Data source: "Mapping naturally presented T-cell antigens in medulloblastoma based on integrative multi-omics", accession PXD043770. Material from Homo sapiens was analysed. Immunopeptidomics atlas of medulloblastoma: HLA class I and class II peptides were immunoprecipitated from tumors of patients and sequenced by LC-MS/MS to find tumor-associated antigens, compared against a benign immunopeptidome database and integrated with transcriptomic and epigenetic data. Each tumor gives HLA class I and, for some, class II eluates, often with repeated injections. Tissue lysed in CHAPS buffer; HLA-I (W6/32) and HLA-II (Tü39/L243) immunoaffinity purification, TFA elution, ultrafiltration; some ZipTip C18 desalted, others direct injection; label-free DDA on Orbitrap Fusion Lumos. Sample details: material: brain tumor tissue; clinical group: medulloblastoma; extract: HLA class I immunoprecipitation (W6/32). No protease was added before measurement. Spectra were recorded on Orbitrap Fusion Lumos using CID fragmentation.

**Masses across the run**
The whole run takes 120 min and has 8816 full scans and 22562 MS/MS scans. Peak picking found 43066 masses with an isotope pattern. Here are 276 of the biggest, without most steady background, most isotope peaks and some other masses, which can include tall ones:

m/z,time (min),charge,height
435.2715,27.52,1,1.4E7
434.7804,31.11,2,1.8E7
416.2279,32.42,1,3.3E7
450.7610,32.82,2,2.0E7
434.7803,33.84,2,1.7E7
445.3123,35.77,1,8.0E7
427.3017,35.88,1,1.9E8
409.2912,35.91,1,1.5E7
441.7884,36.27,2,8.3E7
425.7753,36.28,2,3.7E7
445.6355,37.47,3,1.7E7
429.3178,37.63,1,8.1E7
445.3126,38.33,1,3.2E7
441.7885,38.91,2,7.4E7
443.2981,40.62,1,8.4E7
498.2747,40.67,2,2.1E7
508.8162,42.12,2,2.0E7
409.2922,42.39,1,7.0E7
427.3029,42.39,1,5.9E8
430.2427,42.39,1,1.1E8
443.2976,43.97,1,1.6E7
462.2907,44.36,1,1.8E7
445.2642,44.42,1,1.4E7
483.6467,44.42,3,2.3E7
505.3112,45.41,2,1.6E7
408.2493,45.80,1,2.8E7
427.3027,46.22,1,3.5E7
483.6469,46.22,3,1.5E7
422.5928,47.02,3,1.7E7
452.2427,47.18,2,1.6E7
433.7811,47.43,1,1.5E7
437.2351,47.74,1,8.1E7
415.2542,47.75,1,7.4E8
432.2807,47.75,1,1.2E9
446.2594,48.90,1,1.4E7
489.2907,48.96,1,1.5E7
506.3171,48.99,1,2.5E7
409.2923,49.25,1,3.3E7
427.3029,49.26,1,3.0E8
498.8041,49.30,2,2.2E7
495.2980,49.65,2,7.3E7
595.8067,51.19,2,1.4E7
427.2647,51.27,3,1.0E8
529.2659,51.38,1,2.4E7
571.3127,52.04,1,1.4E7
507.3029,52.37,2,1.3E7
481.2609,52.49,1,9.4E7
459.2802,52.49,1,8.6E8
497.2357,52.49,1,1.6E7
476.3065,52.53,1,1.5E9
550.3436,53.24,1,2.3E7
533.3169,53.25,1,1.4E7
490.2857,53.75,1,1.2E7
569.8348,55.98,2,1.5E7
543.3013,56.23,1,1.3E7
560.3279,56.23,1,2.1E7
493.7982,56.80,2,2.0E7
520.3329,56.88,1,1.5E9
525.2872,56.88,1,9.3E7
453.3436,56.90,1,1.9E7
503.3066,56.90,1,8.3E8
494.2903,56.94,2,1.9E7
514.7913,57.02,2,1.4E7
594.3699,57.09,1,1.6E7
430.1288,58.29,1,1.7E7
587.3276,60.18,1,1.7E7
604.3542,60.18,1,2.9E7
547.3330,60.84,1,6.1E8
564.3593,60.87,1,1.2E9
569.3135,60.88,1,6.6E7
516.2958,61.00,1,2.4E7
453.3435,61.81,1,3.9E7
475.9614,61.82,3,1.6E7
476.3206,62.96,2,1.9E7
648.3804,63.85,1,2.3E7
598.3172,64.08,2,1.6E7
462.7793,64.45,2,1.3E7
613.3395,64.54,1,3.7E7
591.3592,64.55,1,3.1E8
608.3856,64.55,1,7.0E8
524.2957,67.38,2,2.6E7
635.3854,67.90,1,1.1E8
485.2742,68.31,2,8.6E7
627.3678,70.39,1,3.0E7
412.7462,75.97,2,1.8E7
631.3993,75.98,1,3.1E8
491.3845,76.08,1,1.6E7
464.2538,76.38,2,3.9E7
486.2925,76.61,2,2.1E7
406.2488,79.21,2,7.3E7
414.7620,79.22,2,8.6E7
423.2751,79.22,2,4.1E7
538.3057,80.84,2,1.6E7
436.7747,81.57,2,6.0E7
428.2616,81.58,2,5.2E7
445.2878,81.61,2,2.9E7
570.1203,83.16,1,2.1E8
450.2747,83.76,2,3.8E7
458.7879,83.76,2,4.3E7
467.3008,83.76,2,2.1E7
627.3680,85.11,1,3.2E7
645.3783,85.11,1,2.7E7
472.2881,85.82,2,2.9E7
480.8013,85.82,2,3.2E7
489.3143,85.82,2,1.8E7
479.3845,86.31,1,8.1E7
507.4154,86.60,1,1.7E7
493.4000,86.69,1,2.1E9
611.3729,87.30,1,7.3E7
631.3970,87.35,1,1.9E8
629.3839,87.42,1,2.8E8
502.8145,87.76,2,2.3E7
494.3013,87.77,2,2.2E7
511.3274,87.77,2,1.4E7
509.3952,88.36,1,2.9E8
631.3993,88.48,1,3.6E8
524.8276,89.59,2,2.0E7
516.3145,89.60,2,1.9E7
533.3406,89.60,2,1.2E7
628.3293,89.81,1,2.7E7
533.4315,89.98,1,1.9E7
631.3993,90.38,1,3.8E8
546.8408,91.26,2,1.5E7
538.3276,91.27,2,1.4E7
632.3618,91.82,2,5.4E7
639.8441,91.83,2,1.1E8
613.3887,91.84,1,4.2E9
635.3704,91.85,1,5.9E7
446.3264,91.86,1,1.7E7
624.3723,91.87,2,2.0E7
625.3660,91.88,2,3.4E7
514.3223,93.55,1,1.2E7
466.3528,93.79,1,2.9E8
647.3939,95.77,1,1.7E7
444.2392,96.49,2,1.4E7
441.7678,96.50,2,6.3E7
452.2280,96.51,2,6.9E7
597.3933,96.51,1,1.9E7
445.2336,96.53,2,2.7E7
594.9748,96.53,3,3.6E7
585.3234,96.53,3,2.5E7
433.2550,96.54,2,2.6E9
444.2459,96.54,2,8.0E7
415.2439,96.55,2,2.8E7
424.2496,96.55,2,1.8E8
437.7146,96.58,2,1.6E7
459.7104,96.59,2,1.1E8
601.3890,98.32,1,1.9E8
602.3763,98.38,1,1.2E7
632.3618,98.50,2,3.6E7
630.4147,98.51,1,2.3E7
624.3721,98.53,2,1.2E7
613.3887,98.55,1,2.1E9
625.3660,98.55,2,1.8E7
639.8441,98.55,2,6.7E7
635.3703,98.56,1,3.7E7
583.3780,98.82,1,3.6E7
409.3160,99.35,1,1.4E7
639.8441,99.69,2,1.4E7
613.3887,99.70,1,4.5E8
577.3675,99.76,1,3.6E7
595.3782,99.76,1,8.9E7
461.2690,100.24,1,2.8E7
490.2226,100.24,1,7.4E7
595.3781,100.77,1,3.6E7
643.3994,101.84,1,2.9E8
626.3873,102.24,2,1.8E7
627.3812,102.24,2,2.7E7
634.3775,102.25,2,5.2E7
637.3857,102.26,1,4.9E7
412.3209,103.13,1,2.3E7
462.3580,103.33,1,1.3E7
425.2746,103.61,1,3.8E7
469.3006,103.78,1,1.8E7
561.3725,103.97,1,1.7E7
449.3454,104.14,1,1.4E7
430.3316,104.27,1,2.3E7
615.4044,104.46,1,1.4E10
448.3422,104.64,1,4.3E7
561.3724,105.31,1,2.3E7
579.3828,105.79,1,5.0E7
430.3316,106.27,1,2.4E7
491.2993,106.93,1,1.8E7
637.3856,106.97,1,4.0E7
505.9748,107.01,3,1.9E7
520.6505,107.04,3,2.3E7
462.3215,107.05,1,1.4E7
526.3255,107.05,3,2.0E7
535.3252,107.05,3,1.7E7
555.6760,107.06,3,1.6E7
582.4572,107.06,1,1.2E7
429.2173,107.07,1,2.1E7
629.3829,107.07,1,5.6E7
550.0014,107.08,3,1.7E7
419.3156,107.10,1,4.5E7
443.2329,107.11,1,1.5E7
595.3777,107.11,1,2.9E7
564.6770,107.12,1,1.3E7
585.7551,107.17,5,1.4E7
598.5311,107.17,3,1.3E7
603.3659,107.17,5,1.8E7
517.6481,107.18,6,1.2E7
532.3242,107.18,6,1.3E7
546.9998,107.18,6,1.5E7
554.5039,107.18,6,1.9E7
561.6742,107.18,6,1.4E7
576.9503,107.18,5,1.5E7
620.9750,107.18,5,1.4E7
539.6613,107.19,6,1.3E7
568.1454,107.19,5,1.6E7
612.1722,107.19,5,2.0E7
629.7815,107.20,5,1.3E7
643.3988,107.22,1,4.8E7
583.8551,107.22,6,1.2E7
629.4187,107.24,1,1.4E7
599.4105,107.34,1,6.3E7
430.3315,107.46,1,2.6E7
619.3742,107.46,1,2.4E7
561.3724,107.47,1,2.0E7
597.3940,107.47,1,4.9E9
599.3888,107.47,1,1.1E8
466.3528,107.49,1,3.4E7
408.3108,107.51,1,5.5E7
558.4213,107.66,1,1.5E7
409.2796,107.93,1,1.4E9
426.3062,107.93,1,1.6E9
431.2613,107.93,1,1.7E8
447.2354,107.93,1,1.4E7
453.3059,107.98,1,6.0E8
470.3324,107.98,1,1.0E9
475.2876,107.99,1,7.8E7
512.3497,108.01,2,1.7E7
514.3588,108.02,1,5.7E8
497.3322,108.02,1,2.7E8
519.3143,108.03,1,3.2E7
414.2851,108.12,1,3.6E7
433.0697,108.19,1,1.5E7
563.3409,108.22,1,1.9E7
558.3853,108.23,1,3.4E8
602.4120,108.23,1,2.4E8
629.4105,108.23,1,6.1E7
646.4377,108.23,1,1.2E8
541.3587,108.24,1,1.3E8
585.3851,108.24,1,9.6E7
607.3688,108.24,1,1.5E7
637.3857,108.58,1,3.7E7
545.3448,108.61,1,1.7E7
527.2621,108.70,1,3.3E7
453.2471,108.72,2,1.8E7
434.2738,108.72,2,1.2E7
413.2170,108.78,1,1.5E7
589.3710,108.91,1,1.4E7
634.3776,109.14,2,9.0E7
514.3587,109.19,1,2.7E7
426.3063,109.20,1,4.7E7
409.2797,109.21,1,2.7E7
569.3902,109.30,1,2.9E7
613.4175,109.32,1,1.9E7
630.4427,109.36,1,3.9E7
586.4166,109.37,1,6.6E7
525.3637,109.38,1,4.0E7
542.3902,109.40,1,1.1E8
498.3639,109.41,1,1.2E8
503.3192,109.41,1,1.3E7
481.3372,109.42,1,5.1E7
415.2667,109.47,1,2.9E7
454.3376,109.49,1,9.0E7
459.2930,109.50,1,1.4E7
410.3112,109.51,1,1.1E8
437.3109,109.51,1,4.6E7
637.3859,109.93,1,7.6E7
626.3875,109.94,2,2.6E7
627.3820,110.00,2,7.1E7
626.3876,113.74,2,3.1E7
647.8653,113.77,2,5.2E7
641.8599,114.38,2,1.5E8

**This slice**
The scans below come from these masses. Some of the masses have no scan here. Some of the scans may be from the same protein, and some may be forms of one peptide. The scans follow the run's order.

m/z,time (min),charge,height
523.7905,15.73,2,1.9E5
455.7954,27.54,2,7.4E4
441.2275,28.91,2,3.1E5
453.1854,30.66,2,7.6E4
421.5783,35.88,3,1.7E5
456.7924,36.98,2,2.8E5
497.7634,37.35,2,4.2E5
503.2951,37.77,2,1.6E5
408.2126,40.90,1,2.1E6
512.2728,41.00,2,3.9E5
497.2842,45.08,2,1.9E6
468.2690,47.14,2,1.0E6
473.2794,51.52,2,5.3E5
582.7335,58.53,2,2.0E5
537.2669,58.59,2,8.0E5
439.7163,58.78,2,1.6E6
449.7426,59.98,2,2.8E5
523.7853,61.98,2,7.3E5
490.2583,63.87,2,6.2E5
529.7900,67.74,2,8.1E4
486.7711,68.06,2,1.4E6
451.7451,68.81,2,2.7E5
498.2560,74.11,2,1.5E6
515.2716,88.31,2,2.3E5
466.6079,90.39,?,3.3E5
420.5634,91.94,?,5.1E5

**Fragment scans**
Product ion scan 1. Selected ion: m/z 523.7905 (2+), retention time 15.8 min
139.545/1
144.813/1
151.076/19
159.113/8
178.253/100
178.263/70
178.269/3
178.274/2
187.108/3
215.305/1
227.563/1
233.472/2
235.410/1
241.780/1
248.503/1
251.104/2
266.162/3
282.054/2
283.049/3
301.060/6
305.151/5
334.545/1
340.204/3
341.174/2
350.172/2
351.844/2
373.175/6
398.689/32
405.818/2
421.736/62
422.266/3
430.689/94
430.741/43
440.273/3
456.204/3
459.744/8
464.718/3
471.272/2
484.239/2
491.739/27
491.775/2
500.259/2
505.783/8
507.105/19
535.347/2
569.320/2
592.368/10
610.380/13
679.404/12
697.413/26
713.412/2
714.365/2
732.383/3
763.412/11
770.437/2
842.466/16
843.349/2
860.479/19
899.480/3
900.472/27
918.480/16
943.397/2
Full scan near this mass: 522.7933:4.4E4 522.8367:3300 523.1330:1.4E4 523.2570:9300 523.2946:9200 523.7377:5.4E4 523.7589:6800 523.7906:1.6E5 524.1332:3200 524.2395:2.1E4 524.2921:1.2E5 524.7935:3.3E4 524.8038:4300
Rank 1: SVYSGIRHK
Confidence: 0.99
Protein: Inositol polyphosphate-5-phosphatase A (INPP5A, Q14642)
Fragment ions: 421.736 is y7-H2O++, 430.741 is y7++, 900.472 is b8, 697.413 is y6, 860.479 is y7, 842.466 is y7-H2O, 610.380 is y5, 679.404 is y6-H2O, 763.412 is b7, 159.113 is a2, 187.108 is b2, 266.162 is y2-H2O, 440.273 is y3, 340.204 is y6-H2O++, 422.266 is y3-H2O, 471.272 is y8-H2O++, 535.347 is y4-H2O, 350.172 is b3

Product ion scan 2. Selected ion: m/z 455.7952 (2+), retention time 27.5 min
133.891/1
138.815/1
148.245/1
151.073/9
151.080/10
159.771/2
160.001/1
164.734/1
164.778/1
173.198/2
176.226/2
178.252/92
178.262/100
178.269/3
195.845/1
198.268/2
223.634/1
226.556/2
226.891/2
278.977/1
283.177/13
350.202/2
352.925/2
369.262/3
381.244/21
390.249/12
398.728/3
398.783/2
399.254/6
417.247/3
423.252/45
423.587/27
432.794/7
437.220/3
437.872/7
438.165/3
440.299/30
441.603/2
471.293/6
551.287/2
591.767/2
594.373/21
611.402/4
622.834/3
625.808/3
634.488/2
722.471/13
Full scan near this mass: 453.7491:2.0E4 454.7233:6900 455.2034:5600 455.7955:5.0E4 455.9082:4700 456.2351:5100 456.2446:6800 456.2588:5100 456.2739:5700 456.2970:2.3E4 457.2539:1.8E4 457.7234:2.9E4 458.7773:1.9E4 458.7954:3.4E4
Rank 1: RIVAPGKGI
Confidence: 0.98
Protein: Fructose-bisphosphate aldolase A (ALDOA, P04075) (or a close relative)
Fragment ions: 440.299 is b4, 594.373 is b6, 381.244 is b8-H2O++, 722.471 is b7, 283.177 is internal-PGK, 390.249 is b8++, 471.293 is y5, 369.262 is b3

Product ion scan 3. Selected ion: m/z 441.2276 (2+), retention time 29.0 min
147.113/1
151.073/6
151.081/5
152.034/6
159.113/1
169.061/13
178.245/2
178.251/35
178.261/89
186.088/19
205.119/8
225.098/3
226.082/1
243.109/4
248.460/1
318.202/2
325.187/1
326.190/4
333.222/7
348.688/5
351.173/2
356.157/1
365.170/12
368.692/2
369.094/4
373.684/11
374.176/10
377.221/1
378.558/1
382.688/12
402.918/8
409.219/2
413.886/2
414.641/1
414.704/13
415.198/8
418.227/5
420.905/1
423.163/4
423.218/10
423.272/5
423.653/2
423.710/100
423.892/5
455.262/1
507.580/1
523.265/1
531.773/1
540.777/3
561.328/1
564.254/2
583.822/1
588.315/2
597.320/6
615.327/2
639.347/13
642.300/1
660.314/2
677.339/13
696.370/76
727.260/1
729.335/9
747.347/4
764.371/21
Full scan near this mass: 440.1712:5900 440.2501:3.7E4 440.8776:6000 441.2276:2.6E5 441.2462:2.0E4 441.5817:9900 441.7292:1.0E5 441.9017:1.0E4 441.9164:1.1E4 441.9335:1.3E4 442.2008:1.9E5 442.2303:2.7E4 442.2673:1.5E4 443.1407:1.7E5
Rank 1: GQGPSHLSV
Confidence: 0.99
Protein: E3 ubiquitin-protein ligase UBR4 (UBR4, Q5T4S7)
Fragment ions: 696.370 is y7, 764.371 is b8, 186.088 is b2, 639.347 is y6, 677.339 is b7, 169.061 is b2-NH3, 382.688 is b8++, 373.684 is b8-H2O++, 374.176 is b8-NH3++, 205.119 is y2, 348.688 is y7++, 243.109 is b3, 747.347 is b8-NH3, 225.098 is b3-H2O, 564.254 is b6, 660.314 is b7-NH3, 318.202 is y3, 455.262 is y4, 226.082 is b3-NH3

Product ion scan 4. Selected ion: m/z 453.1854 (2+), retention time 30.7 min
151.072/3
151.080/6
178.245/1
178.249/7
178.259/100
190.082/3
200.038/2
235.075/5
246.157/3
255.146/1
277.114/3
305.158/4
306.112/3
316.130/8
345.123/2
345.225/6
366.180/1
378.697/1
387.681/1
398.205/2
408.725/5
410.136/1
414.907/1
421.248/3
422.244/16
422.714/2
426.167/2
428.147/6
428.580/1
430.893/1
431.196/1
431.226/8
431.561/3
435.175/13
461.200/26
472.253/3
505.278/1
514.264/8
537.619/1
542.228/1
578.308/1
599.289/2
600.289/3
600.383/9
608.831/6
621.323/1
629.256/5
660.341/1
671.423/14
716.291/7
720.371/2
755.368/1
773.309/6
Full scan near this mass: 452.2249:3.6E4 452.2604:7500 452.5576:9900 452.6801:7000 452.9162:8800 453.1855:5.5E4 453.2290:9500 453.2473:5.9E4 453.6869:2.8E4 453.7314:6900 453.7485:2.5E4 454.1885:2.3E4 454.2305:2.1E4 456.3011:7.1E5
Rank 1: WEEPSSGN
Confidence: 0.99
Protein: Protein RCC2 (RCC2, Q9P258)
Fragment ions: 461.200 is y5, 316.130 is b2, 716.291 is b6, 773.309 is b7, 629.256 is b5, 277.114 is y3, 190.082 is y2, 542.228 is b4
Apparently also in the isolation window: SM(+15.99)AGVVVRA (2+), giving 235.075 is b2, 246.157 is y2, 306.112 is b3, 345.225 is y3, 600.383 is y6, 660.341 is b7, 671.423 is y7

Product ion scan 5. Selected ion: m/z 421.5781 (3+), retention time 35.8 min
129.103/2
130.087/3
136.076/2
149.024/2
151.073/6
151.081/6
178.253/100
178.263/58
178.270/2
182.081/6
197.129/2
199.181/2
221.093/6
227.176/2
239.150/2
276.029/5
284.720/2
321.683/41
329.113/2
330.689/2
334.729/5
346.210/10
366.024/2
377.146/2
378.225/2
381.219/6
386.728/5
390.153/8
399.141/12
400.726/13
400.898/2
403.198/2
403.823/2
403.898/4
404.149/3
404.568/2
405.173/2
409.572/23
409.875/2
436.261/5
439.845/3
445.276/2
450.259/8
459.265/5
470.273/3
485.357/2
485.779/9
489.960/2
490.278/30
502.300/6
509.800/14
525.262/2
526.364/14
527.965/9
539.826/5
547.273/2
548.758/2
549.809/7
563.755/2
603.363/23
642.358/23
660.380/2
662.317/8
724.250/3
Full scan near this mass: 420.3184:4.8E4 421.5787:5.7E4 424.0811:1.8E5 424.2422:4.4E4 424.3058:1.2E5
Rank 1: RLYGLGTGVAQK
Confidence: 0.99
Protein: CCR4-NOT transcription complex subunit 8 (CNOT8, Q9UFF9)
Fragment ions: 321.683 is y7-H2O++, 490.278 is b4, 642.358 is y7-H2O, 603.363 is b5, 400.726 is b8-H2O++, 346.210 is y3, 485.779 is b10-H2O++, 450.259 is b9-H2O++, 549.809 is b11-H2O++, 381.219 is b7++, 502.300 is y5, 459.265 is b9++, 130.087 is y1-NH3, 445.276 is y4, 660.380 is b6, 378.225 is y8-H2O++, 136.076 is immonium Y, 129.103 is y1-H2O

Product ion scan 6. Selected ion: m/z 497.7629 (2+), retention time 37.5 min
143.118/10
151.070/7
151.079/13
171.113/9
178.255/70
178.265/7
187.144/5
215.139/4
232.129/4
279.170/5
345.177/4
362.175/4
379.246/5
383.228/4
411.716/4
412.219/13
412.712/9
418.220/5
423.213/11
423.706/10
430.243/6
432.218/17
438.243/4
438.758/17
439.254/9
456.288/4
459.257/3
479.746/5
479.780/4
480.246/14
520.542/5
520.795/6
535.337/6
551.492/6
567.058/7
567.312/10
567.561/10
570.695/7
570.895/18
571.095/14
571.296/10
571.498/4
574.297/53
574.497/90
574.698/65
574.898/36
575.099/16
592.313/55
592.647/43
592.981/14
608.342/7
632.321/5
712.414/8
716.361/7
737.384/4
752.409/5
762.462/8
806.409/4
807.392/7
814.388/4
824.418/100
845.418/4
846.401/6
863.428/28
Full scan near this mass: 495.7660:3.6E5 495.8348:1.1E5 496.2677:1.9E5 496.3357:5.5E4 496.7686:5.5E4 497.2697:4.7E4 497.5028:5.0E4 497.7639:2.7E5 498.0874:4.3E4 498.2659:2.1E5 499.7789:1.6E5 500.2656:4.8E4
Rank 1: AVSEKSNFL
Confidence: 0.99
Protein: Endothelial PAS domain-containing protein 1 (EPAS1, Q99814)
Fragment ions: 824.418 is y7, 863.428 is b8, 432.218 is b8++, 480.246 is y4, 423.213 is b8-H2O++, 143.118 is a2, 423.706 is b8-NH3++, 171.113 is b2, 412.712 is y7++, 807.392 is y7-NH3, 716.361 is b7, 608.342 is y5, 846.401 is b8-NH3, 279.170 is y2, 737.384 is y6, 345.177 is internal-SEK, 845.418 is b8-H2O, 806.409 is y7-H2O

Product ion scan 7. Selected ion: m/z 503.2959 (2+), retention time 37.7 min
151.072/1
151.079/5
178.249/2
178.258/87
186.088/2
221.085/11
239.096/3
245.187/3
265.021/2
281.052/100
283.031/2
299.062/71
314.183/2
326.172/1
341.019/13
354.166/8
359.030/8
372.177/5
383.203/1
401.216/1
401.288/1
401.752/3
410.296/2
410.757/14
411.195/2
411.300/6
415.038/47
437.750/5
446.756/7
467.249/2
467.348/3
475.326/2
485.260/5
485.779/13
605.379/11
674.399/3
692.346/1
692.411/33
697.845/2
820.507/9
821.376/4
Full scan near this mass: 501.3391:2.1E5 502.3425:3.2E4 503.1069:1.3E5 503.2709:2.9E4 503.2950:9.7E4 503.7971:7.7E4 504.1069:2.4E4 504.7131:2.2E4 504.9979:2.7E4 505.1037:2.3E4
Rank 1: GQKSGFLRI
Confidence: 0.99
Protein: Paired immunoglobulin-like type 2 receptor alpha (PILRA, Q9UKJ1)
Fragment ions: 692.411 is y6, 410.757 is y7++, 605.379 is y5, 820.507 is y7, 437.750 is b8++, 674.399 is y6-H2O, 401.752 is y7-H2O++, 186.088 is b2, 314.183 is b3, 401.288 is y3, 383.203 is b4-H2O, 401.216 is b4

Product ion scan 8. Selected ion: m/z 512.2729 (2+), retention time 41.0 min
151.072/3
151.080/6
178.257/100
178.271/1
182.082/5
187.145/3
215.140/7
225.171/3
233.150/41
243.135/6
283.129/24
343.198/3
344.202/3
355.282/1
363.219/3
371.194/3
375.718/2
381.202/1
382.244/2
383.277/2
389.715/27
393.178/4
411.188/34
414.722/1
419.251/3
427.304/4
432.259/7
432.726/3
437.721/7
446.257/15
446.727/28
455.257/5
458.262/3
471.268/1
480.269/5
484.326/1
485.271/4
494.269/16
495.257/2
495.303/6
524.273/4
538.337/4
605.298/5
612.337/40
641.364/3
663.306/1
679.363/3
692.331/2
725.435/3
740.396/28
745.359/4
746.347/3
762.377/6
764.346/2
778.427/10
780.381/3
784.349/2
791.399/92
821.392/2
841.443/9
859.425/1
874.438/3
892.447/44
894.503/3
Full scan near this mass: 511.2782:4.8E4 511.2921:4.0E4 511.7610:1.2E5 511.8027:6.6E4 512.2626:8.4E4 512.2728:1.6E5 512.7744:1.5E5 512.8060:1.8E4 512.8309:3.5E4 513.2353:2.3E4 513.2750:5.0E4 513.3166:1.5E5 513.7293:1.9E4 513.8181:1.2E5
Rank 1: KLSEM(+15.99)SVTL
Confidence: 0.99
Protein: Kinesin-like protein KIF1A (KIF1A, Q12756)
Fragment ions: 791.399 is b7, 892.447 is b8, 233.150 is y2, 446.727 is b8++, 437.721 is b8-H2O++, 215.140 is y2-H2O, 605.298 is b5, 874.438 is b8-H2O, 458.262 is b4, 419.251 is y4, 692.331 is b6, 764.346 is y7-H2O

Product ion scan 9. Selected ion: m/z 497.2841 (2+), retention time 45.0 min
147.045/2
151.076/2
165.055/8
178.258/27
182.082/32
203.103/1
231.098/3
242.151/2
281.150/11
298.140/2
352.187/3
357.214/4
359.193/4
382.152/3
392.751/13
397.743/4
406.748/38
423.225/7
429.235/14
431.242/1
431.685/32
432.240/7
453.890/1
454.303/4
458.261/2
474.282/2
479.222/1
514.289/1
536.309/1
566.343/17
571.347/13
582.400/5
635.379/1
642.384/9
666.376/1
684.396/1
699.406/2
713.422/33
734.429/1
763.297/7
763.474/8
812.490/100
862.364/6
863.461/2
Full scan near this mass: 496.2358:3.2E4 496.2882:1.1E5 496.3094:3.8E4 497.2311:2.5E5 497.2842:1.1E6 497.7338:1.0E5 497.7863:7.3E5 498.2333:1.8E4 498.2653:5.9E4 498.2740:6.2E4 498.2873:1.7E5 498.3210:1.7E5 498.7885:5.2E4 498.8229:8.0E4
Rank 1: TEKVLAAVY
Confidence: 0.99
Protein: Fructose-bisphosphate aldolase A (ALDOA, P04075) (or a close relative)
Fragment ions: 812.490 is b8, 406.748 is b8++, 713.422 is b7, 182.082 is y1, 571.347 is b5, 281.150 is y2, 642.384 is b6, 763.474 is y7, 423.225 is y4, 359.193 is b3, 357.214 is b7++, 397.743 is b8-H2O++, 231.098 is b2, 352.187 is y3, 458.261 is b4, 242.151 is internal-AAV, 635.379 is y6, 203.103 is a2, 536.309 is y5

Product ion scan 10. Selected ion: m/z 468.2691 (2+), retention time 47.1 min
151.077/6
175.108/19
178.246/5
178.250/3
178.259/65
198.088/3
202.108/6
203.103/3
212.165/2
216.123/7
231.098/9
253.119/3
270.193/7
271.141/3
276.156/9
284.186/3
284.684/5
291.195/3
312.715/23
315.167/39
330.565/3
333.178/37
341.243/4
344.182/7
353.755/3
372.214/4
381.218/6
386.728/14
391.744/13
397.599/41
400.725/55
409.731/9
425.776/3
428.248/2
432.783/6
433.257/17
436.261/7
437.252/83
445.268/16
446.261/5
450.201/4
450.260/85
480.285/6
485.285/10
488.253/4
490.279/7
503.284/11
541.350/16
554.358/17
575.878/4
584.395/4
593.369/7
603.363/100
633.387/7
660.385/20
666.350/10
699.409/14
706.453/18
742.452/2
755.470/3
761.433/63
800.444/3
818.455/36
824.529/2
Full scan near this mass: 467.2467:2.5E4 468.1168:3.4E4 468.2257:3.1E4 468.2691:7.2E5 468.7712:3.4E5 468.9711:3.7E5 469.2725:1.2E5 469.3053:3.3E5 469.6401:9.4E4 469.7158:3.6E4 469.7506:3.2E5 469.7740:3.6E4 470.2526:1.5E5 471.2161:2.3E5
Relative to scan 5, this peptide measures about 327.19 Da lighter. Recurring here: scan 5's b4, b5, b6 and b7++. Moved by the same mass: that scan's y5 to 175.108 (y2 here).
Rank 1: RLYGLGTGV
Confidence: 0.99
Protein: CCR4-NOT transcription complex subunit 8 (CNOT8, Q9UFF9)
Fragment ions: 603.363 is b5, 761.433 is b7, 400.725 is b8-H2O++, 315.167 is y4-H2O, 333.178 is y4, 818.455 is b8, 660.385 is b6, 175.108 is y2, 433.257 is b3, 503.284 is y6, 666.350 is y7, 409.731 is b8++, 276.156 is y3, 270.193 is b2, 490.279 is b4, 381.218 is b7++, 446.261 is y5, 372.214 is b7-H2O++, 800.444 is b8-H2O, 428.248 is y5-H2O

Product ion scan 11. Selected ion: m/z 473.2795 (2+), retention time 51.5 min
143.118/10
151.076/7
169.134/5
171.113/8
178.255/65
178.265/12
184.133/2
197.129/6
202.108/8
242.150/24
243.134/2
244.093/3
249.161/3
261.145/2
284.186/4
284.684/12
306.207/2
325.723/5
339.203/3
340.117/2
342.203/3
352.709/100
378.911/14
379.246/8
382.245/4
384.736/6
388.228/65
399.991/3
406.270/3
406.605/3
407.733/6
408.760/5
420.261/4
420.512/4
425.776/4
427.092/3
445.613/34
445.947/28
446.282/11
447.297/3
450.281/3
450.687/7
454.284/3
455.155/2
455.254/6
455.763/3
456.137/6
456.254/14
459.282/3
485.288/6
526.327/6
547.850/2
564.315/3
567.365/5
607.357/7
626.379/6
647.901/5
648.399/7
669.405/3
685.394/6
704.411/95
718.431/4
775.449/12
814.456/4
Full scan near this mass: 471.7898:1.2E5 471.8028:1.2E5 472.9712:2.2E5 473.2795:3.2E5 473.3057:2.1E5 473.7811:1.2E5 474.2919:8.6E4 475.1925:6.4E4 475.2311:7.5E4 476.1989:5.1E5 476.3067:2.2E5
Rank 1: GLAPPQHLI
Confidence: 0.99
Protein: Cellular tumor antigen p53 (TP53, P04637)
Fragment ions: 352.709 is y6++, 704.411 is y6, 388.228 is y7++, 242.150 is b3, 775.449 is y7, 143.118 is a2, 171.113 is b2, 607.357 is y5, 407.733 is b8++, 814.456 is b8, 382.245 is y3, 564.315 is b6, 339.203 is b4

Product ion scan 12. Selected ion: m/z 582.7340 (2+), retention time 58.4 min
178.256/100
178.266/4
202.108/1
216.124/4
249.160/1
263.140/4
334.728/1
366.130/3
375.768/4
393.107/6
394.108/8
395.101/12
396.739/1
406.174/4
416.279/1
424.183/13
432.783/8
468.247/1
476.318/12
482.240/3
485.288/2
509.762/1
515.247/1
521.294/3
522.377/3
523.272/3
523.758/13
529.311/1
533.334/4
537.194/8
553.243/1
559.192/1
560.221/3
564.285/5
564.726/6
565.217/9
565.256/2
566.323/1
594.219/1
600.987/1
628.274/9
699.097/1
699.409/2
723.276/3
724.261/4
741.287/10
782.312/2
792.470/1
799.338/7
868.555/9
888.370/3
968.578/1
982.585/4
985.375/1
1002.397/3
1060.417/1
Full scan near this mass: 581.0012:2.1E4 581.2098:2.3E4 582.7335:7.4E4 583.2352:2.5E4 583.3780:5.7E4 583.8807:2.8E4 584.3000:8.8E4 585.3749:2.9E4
Rank 1: SDYGNGFGGFGS
Confidence: 0.90
Protein: Heterogeneous nuclear ribonucleoprotein A0 (HNRNPA0, Q13151)
Fragment ions: 424.183 is y5, 741.287 is b7, 628.274 is y7, 537.194 is b5, 799.338 is y9, 406.174 is y5-H2O, 724.261 is b7-NH3, 366.130 is b3, 723.276 is b7-H2O, 1002.397 is b10, 782.312 is y9-NH3, 594.219 is b6, 553.243 is y6-H2O, 985.375 is b10-NH3

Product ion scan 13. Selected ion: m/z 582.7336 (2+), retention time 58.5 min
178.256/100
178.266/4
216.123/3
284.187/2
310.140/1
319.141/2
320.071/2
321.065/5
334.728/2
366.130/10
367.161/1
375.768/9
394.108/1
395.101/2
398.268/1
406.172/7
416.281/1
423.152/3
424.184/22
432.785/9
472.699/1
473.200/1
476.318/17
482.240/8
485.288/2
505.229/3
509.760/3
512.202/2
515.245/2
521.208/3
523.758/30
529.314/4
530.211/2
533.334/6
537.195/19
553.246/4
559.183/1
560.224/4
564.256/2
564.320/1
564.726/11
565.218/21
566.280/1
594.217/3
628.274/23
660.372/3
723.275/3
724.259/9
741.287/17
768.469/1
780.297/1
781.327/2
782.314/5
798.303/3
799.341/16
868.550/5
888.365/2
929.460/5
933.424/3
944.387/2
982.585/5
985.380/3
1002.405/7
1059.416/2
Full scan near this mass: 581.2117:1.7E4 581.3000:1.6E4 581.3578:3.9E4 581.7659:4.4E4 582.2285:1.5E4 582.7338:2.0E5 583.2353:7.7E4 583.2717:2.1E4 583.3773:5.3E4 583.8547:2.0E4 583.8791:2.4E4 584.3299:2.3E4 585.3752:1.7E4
Same precursor as scan 12 and at about the same time. The peaks in common include that scan's b3, b5, b6, b7, b10, y5, y7 and y9.
Rank 1: SDYGNGFGGFGS
Confidence: 0.99
Protein: Heterogeneous nuclear ribonucleoprotein A0 (HNRNPA0, Q13151)
Fragment ions: 628.274 is y7, 424.184 is y5, 537.195 is b5, 741.287 is b7, 799.341 is y9, 366.130 is b3, 724.259 is b7-NH3, 406.172 is y5-H2O, 1002.405 is b10, 782.314 is y9-NH3, 553.246 is y6-H2O, 985.380 is b10-NH3, 723.275 is b7-H2O, 423.152 is b4, 594.217 is b6, 798.303 is b8, 319.141 is internal-NGF, 944.387 is y10-H2O, 1059.416 is b11, 781.327 is y9-H2O, 367.161 is y4, 780.297 is b8-H2O, 310.140 is y3

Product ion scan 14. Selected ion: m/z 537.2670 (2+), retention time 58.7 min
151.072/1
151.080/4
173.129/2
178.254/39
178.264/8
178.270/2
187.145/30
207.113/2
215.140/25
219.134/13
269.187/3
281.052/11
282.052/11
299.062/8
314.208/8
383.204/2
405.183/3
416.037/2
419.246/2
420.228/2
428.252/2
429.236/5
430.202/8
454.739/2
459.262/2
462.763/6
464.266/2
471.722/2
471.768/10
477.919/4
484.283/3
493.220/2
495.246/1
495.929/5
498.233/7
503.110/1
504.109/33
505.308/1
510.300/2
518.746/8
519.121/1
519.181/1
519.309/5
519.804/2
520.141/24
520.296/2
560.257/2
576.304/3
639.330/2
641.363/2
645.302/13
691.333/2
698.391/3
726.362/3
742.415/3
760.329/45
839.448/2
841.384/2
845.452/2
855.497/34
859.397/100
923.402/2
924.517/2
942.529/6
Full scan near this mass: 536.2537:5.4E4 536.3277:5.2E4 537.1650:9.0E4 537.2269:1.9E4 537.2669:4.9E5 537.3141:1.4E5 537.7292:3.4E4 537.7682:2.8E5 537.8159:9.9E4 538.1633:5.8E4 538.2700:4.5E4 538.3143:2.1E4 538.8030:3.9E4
Rank 1: TLVDFDNHL
Confidence: 0.99
Protein: ER membrane protein complex subunit 8 (EMC8, O43402)
Fragment ions: 859.397 is y7, 760.329 is y6, 187.145 is a2, 215.140 is b2, 645.302 is y5, 430.202 is y7++, 314.208 is b3, 498.233 is y4, 429.236 is b4, 576.304 is b5, 471.722 is b8++, 383.204 is y3, 841.384 is y7-H2O, 691.333 is b6

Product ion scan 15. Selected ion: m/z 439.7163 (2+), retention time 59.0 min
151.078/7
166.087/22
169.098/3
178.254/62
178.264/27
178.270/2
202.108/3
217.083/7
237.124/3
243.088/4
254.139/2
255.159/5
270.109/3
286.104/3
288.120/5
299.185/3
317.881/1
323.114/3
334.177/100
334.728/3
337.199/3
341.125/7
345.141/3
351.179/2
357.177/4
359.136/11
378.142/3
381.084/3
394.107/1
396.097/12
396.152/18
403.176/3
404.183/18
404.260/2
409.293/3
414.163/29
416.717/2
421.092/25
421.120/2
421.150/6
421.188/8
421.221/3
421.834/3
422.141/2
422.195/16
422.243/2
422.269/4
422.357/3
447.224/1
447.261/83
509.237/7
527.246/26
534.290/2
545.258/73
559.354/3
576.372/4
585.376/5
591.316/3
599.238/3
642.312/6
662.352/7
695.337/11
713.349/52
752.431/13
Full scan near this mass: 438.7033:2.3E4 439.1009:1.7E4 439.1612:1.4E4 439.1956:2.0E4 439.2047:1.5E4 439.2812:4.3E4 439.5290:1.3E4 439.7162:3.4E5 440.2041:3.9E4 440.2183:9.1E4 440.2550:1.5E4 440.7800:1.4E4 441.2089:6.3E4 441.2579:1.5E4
Rank 1: SEAGSLPAF
Confidence: 0.99
Protein: Endothelial PAS domain-containing protein 1 (EPAS1, Q99814)
Fragment ions: 334.177 is y3, 447.261 is y4, 545.258 is b6, 713.349 is b8, 414.163 is b5-H2O, 527.246 is b6-H2O, 166.087 is y1, 695.337 is b8-H2O, 662.352 is y7, 217.083 is b2, 642.312 is b7, 288.120 is b3, 237.124 is y2, 591.316 is y6, 169.098 is internal-PA, 345.141 is b4, 270.109 is b3-H2O, 534.290 is y5

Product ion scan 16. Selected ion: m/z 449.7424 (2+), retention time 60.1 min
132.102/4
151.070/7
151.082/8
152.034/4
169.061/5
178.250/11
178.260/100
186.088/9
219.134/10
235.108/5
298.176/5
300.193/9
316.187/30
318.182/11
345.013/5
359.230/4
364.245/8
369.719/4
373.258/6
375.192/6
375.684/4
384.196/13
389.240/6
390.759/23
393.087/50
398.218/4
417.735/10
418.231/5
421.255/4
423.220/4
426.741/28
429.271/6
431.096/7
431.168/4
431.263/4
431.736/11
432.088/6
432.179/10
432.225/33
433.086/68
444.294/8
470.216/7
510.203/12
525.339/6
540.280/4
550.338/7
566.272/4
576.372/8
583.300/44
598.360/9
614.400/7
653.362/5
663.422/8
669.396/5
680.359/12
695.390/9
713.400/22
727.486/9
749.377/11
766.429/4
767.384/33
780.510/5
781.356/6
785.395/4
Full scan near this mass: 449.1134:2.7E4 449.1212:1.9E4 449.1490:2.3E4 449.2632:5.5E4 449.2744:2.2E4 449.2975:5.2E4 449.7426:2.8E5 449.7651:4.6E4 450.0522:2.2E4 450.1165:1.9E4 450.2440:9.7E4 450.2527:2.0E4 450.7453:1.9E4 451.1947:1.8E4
Rank 1: GQFHIPSI
Confidence: 0.99
Protein: Leukocyte immunoglobulin-like receptor subfamily B member 2 (LILRB2, Q8N423)
Fragment ions: 583.300 is b5, 767.384 is b7, 316.187 is y3, 713.400 is y6, 384.196 is b7++, 680.359 is b6, 749.377 is b7-H2O, 219.134 is y2, 695.390 is y6-H2O, 186.088 is b2, 470.216 is b4, 429.271 is y4, 375.192 is b7-H2O++, 169.061 is b2-NH3, 298.176 is y3-H2O, 566.272 is b5-NH3, 375.684 is b7-NH3++, 132.102 is y1, 398.218 is internal-FHI
Apparently also in the isolation window: GTAPVNLNI (2+), giving 359.230 is y3, 540.280 is b6, 653.362 is b7, 669.396 is y6

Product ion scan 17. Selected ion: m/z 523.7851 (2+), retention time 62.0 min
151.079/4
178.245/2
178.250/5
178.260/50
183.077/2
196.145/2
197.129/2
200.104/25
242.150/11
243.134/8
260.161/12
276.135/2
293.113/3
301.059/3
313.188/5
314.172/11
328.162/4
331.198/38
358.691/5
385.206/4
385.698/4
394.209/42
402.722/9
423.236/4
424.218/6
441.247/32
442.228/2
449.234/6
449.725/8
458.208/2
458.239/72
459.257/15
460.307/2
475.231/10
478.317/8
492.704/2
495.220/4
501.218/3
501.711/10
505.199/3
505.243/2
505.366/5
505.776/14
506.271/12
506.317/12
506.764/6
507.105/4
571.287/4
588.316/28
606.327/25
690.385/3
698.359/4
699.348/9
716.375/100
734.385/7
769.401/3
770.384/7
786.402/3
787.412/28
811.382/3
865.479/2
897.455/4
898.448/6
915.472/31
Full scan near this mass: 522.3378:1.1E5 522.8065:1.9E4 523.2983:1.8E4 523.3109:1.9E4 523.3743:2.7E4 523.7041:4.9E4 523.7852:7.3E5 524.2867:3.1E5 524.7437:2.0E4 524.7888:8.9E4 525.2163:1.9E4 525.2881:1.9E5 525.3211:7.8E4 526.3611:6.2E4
Rank 1: QLAQFQAQL
Confidence: 0.99
Protein: TSC22 domain family protein 1 (TSC22D1, Q15714)
Fragment ions: 716.375 is b6, 331.198 is y3, 441.247 is b4, 915.472 is b8, 787.412 is b7, 588.316 is b5, 200.104 is internal-AQ, 606.327 is y5, 459.257 is y4, 260.161 is y2, 242.150 is b2, 314.172 is y3-NH3, 475.231 is internal-AQFQ, 699.348 is b6-NH3, 243.134 is y2-NH3, 770.384 is b7-NH3, 734.385 is y6, 424.218 is b4-NH3, 898.448 is b8-NH3, 313.188 is b3, 328.162 is internal-QAQ, 423.236 is b4-H2O, 698.359 is b6-H2O, 571.287 is b5-NH3, 897.455 is b8-H2O, 769.401 is b7-H2O, 442.228 is y4-NH3, 276.135 is internal-QF

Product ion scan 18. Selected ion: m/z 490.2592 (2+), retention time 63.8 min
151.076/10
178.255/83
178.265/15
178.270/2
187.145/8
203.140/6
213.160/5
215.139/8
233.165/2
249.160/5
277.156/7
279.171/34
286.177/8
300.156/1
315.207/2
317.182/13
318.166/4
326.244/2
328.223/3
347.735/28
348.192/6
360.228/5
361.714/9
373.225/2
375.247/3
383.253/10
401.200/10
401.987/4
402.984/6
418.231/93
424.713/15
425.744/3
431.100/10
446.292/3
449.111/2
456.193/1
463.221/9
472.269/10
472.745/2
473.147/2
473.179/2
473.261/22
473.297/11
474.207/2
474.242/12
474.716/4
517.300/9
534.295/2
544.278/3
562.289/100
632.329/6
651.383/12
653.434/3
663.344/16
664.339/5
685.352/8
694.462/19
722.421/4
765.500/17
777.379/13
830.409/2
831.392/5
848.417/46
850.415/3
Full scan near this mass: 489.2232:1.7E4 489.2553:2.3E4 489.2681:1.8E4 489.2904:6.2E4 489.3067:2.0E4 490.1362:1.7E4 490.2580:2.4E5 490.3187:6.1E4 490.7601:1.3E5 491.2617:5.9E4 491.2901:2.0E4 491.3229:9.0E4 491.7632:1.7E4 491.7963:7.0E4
Rank 1: YLADVTNAL
Confidence: 0.99
Protein: E3 ubiquitin-protein ligase UBR4 (UBR4, Q5T4S7)
Fragment ions: 562.289 is b5, 418.231 is y4, 848.417 is b8, 777.379 is b7, 317.182 is y3, 401.200 is y4-NH3, 517.300 is y5, 463.221 is b4, 685.352 is y7-H2O, 277.156 is b2, 203.140 is y2, 632.329 is y6, 348.192 is b3, 831.392 is b8-NH3, 249.160 is a2, 544.278 is b5-H2O, 830.409 is b8-H2O, 534.295 is a5, 300.156 is y3-NH3

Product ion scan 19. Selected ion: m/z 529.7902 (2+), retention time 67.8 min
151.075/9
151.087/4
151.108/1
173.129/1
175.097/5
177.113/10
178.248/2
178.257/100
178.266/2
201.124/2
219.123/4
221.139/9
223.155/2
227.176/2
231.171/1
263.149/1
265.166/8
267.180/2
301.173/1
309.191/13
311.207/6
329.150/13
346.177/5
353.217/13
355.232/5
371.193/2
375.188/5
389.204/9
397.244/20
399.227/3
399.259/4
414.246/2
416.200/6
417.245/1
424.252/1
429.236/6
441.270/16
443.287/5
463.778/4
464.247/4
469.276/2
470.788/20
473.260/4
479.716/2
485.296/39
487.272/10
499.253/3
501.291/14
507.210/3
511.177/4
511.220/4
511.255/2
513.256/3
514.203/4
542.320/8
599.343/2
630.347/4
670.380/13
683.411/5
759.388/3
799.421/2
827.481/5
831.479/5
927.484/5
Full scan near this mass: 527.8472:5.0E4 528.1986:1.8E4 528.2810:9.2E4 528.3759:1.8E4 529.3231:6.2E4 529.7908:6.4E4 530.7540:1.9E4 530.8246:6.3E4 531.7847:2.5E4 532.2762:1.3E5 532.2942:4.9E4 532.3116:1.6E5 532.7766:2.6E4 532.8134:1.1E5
Rank 1: SLVELQEQL
Confidence: 0.90
Protein: Dysbindin (DTNBP1, Q96EV8)
Fragment ions: 670.380 is b6, 389.204 is y3, 542.320 is b5, 429.236 is b4, 927.484 is b8, 630.347 is y5, 499.253 is y4-H2O, 759.388 is y6, 201.124 is b2, 799.421 is b7, 371.193 is y3-H2O, 173.129 is a2

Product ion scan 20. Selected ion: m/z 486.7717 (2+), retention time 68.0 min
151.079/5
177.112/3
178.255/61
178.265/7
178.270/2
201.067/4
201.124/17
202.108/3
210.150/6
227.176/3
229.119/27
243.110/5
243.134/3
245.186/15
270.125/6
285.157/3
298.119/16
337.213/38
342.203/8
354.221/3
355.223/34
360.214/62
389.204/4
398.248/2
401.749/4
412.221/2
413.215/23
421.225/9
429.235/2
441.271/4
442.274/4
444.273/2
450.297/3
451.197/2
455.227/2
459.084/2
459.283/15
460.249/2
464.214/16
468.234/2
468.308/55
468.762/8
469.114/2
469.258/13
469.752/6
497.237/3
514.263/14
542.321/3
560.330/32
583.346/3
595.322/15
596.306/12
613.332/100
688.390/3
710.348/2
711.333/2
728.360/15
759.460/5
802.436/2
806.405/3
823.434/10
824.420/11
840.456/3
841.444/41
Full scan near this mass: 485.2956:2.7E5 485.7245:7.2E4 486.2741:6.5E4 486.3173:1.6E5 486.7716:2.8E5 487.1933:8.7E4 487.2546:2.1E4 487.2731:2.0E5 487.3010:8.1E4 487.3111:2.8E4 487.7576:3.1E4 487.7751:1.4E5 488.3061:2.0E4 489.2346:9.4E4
Rank 1: GLNQTVDLL
Confidence: 0.99
Protein: WD repeat-containing protein 26 (WDR26, Q9H7D7)
Fragment ions: 613.332 is b6, 360.214 is y3, 841.444 is b8, 560.330 is y5, 229.119 is internal-DL, 413.215 is b4, 201.124 is internal-TV, 459.283 is y4, 728.360 is b7, 595.322 is b6-H2O, 245.186 is y2, 514.263 is b5, 596.306 is b6-NH3, 824.420 is b8-NH3, 823.434 is b8-H2O, 342.203 is y3-H2O, 243.110 is internal-NQ, 441.271 is y4-H2O, 688.390 is y6, 542.321 is y5-H2O, 227.176 is y2-H2O, 285.157 is b3, 497.237 is b5-NH3, 711.333 is b7-NH3, 429.235 is internal-TVDL, 710.348 is b7-H2O, 802.436 is y7

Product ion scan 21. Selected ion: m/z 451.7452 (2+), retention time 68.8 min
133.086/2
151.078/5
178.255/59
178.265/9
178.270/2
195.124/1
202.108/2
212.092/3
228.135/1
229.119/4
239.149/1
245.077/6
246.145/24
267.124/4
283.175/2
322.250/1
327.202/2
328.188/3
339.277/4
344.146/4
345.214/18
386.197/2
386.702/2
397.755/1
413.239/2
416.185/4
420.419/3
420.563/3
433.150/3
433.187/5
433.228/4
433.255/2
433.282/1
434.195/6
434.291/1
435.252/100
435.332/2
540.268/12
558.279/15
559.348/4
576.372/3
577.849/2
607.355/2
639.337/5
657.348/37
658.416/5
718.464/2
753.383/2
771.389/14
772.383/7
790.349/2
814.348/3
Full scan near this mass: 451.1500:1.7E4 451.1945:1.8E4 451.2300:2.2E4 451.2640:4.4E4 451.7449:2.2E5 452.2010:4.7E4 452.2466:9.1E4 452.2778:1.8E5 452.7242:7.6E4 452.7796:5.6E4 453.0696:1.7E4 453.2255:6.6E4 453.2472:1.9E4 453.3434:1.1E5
Rank 1: DEVTIVNI
Confidence: 0.99
Protein: Annexin A2 (ANXA2, P07355) (or a close relative)
Fragment ions: 657.348 is b6, 246.145 is y2, 345.214 is y3, 558.279 is b5, 771.389 is b7, 540.268 is b5-H2O, 245.077 is b2, 658.416 is y6, 639.337 is b6-H2O, 229.119 is y2-NH3, 559.348 is y5, 344.146 is b3, 328.188 is y3-NH3, 753.383 is b7-H2O, 327.202 is y3-H2O, 228.135 is y2-H2O

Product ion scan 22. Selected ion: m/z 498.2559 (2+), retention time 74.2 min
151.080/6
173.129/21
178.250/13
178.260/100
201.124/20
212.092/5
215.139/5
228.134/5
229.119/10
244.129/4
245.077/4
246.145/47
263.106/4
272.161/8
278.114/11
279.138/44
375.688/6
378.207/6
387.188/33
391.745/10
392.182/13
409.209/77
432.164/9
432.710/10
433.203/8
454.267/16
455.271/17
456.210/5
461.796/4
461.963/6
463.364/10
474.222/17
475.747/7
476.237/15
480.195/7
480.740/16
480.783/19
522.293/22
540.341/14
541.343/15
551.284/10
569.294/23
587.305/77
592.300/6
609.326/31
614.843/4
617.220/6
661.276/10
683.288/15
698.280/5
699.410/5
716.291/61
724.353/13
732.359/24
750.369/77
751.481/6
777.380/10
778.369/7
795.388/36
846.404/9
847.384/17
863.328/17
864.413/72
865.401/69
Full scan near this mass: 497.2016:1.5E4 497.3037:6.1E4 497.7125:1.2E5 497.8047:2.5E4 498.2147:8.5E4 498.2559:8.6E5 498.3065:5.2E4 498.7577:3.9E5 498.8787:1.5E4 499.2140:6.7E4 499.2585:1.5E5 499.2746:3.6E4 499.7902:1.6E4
Rank 1: SLADSLYNL
Confidence: 0.99
Protein: Calmodulin-regulated spectrin-associated protein 2 (CAMSAP2, Q08AD1)
Fragment ions: 587.305 is b6, 750.369 is b7, 409.209 is y3, 864.413 is b8, 246.145 is y2, 795.388 is y7, 387.188 is b4, 609.326 is y5, 732.359 is b7-H2O, 569.294 is b6-H2O, 522.293 is y4, 173.129 is a2, 201.124 is b2, 474.222 is b5, 847.384 is b8-NH3, 724.353 is y6, 392.182 is y3-NH3, 278.114 is internal-YN, 229.119 is y2-NH3, 777.380 is y7-H2O, 846.404 is b8-H2O, 272.161 is b3, 778.369 is y7-NH3, 592.300 is y5-NH3, 456.210 is b5-H2O, 228.134 is y2-H2O

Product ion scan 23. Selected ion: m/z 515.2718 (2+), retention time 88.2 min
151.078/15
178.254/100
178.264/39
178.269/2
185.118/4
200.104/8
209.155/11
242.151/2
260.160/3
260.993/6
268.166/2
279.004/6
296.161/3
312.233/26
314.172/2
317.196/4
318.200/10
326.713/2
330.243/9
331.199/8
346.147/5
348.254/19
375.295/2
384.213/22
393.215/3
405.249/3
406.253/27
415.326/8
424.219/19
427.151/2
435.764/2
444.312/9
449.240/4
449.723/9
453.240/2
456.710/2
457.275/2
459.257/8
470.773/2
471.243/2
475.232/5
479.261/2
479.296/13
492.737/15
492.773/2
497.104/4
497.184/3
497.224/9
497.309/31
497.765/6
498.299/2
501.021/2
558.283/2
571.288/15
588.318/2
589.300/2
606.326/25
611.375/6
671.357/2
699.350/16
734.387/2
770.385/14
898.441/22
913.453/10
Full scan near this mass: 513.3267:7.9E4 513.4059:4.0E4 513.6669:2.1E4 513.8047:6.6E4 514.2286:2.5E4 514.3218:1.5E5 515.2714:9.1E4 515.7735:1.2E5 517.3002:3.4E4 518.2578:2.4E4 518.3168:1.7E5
Compared with scan 17, the neutral mass is about 17.03 Da lighter. The peaks in common include scan 17's y2, y3, y4, y5 and y6. Shifted by that mass: scan 17's b3 to 296.161, b4 to 424.219, b5 to 571.288, b6 to 699.350, b7 to 770.385.
Rank 1: (-17.03)-QLAQFQAQL
Confidence: 0.99
Protein: TSC22 domain family protein 1 (TSC22D1, Q15714)
Fragment ions: 606.326 is y5, 898.441 is b8, 424.219 is b4, 699.350 is b6, 571.288 is b5, 770.385 is b7, 331.199 is y3, 459.257 is y4, 475.232 is internal-AQFQ, 260.160 is y2, 296.161 is b3, 734.387 is y6, 268.166 is a3, 589.300 is y5-NH3, 242.151 is y2-H2O, 671.357 is a6, 314.172 is y3-NH3

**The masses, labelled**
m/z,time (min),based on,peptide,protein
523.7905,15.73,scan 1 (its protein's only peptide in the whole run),SVYSGIRHK,INPP5A (rests on one peptide)
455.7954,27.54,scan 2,RIVAPGKGI,ALDOA (or a close relative)
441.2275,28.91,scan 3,GQGPSHLSV,UBR4
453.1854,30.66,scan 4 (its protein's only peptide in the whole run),WEEPSSGN,RCC2 (rests on one peptide)
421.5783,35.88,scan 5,RLYGLGTGVAQK,CNOT8
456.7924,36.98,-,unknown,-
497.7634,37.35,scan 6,AVSEKSNFL,EPAS1
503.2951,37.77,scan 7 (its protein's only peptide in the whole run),GQKSGFLRI,PILRA (rests on one peptide)
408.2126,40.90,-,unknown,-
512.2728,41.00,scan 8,KLSEM(+15.99)SVTL,KIF1A
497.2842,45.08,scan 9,TEKVLAAVY,ALDOA (or a close relative)
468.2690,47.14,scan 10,RLYGLGTGV,CNOT8
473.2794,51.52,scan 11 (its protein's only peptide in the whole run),GLAPPQHLI,TP53 (rests on one peptide)
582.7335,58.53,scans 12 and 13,SDYGNGFGGFGS,HNRNPA0
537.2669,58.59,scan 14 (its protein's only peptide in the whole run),TLVDFDNHL,EMC8 (rests on one peptide)
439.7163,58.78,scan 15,SEAGSLPAF,EPAS1
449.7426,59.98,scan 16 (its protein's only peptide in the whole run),GQFHIPSI,LILRB2 (rests on one peptide)
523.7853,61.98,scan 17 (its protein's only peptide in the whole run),QLAQFQAQL,TSC22D1 (rests on one peptide)
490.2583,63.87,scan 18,YLADVTNAL,UBR4
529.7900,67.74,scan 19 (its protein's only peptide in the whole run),SLVELQEQL,DTNBP1 (rests on one peptide)
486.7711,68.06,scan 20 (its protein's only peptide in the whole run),GLNQTVDLL,WDR26 (rests on one peptide)
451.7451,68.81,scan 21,DEVTIVNI,ANXA2 (or a close relative)
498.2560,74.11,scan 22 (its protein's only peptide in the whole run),SLADSLYNL,CAMSAP2 (rests on one peptide)
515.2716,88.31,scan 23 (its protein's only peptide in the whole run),(-17.03)-QLAQFQAQL,TSC22D1 (rests on one peptide)
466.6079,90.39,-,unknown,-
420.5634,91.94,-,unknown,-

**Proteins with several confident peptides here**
- Scans 2 and 9: 2 peptides of Fructose-bisphosphate aldolase A (ALDOA, P04075). These scans cover residues 22-30 and 206-214 of its 364 residues. Each could also come from a close relative.
- Scans 3 and 18: 2 peptides of E3 ubiquitin-protein ligase UBR4 (UBR4, Q5T4S7). These scans cover residues 1602-1610 and 1615-1623 of its 5183 residues.
- Scans 5 and 10: 2 peptides of CCR4-NOT transcription complex subunit 8 (CNOT8, Q9UFF9). These scans cover residues 258-269 of its 292 residues.
- Scans 6 and 15: 2 peptides of Endothelial PAS domain-containing protein 1 (EPAS1, Q99814). These scans cover residues 381-389 and 449-457 of its 870 residues.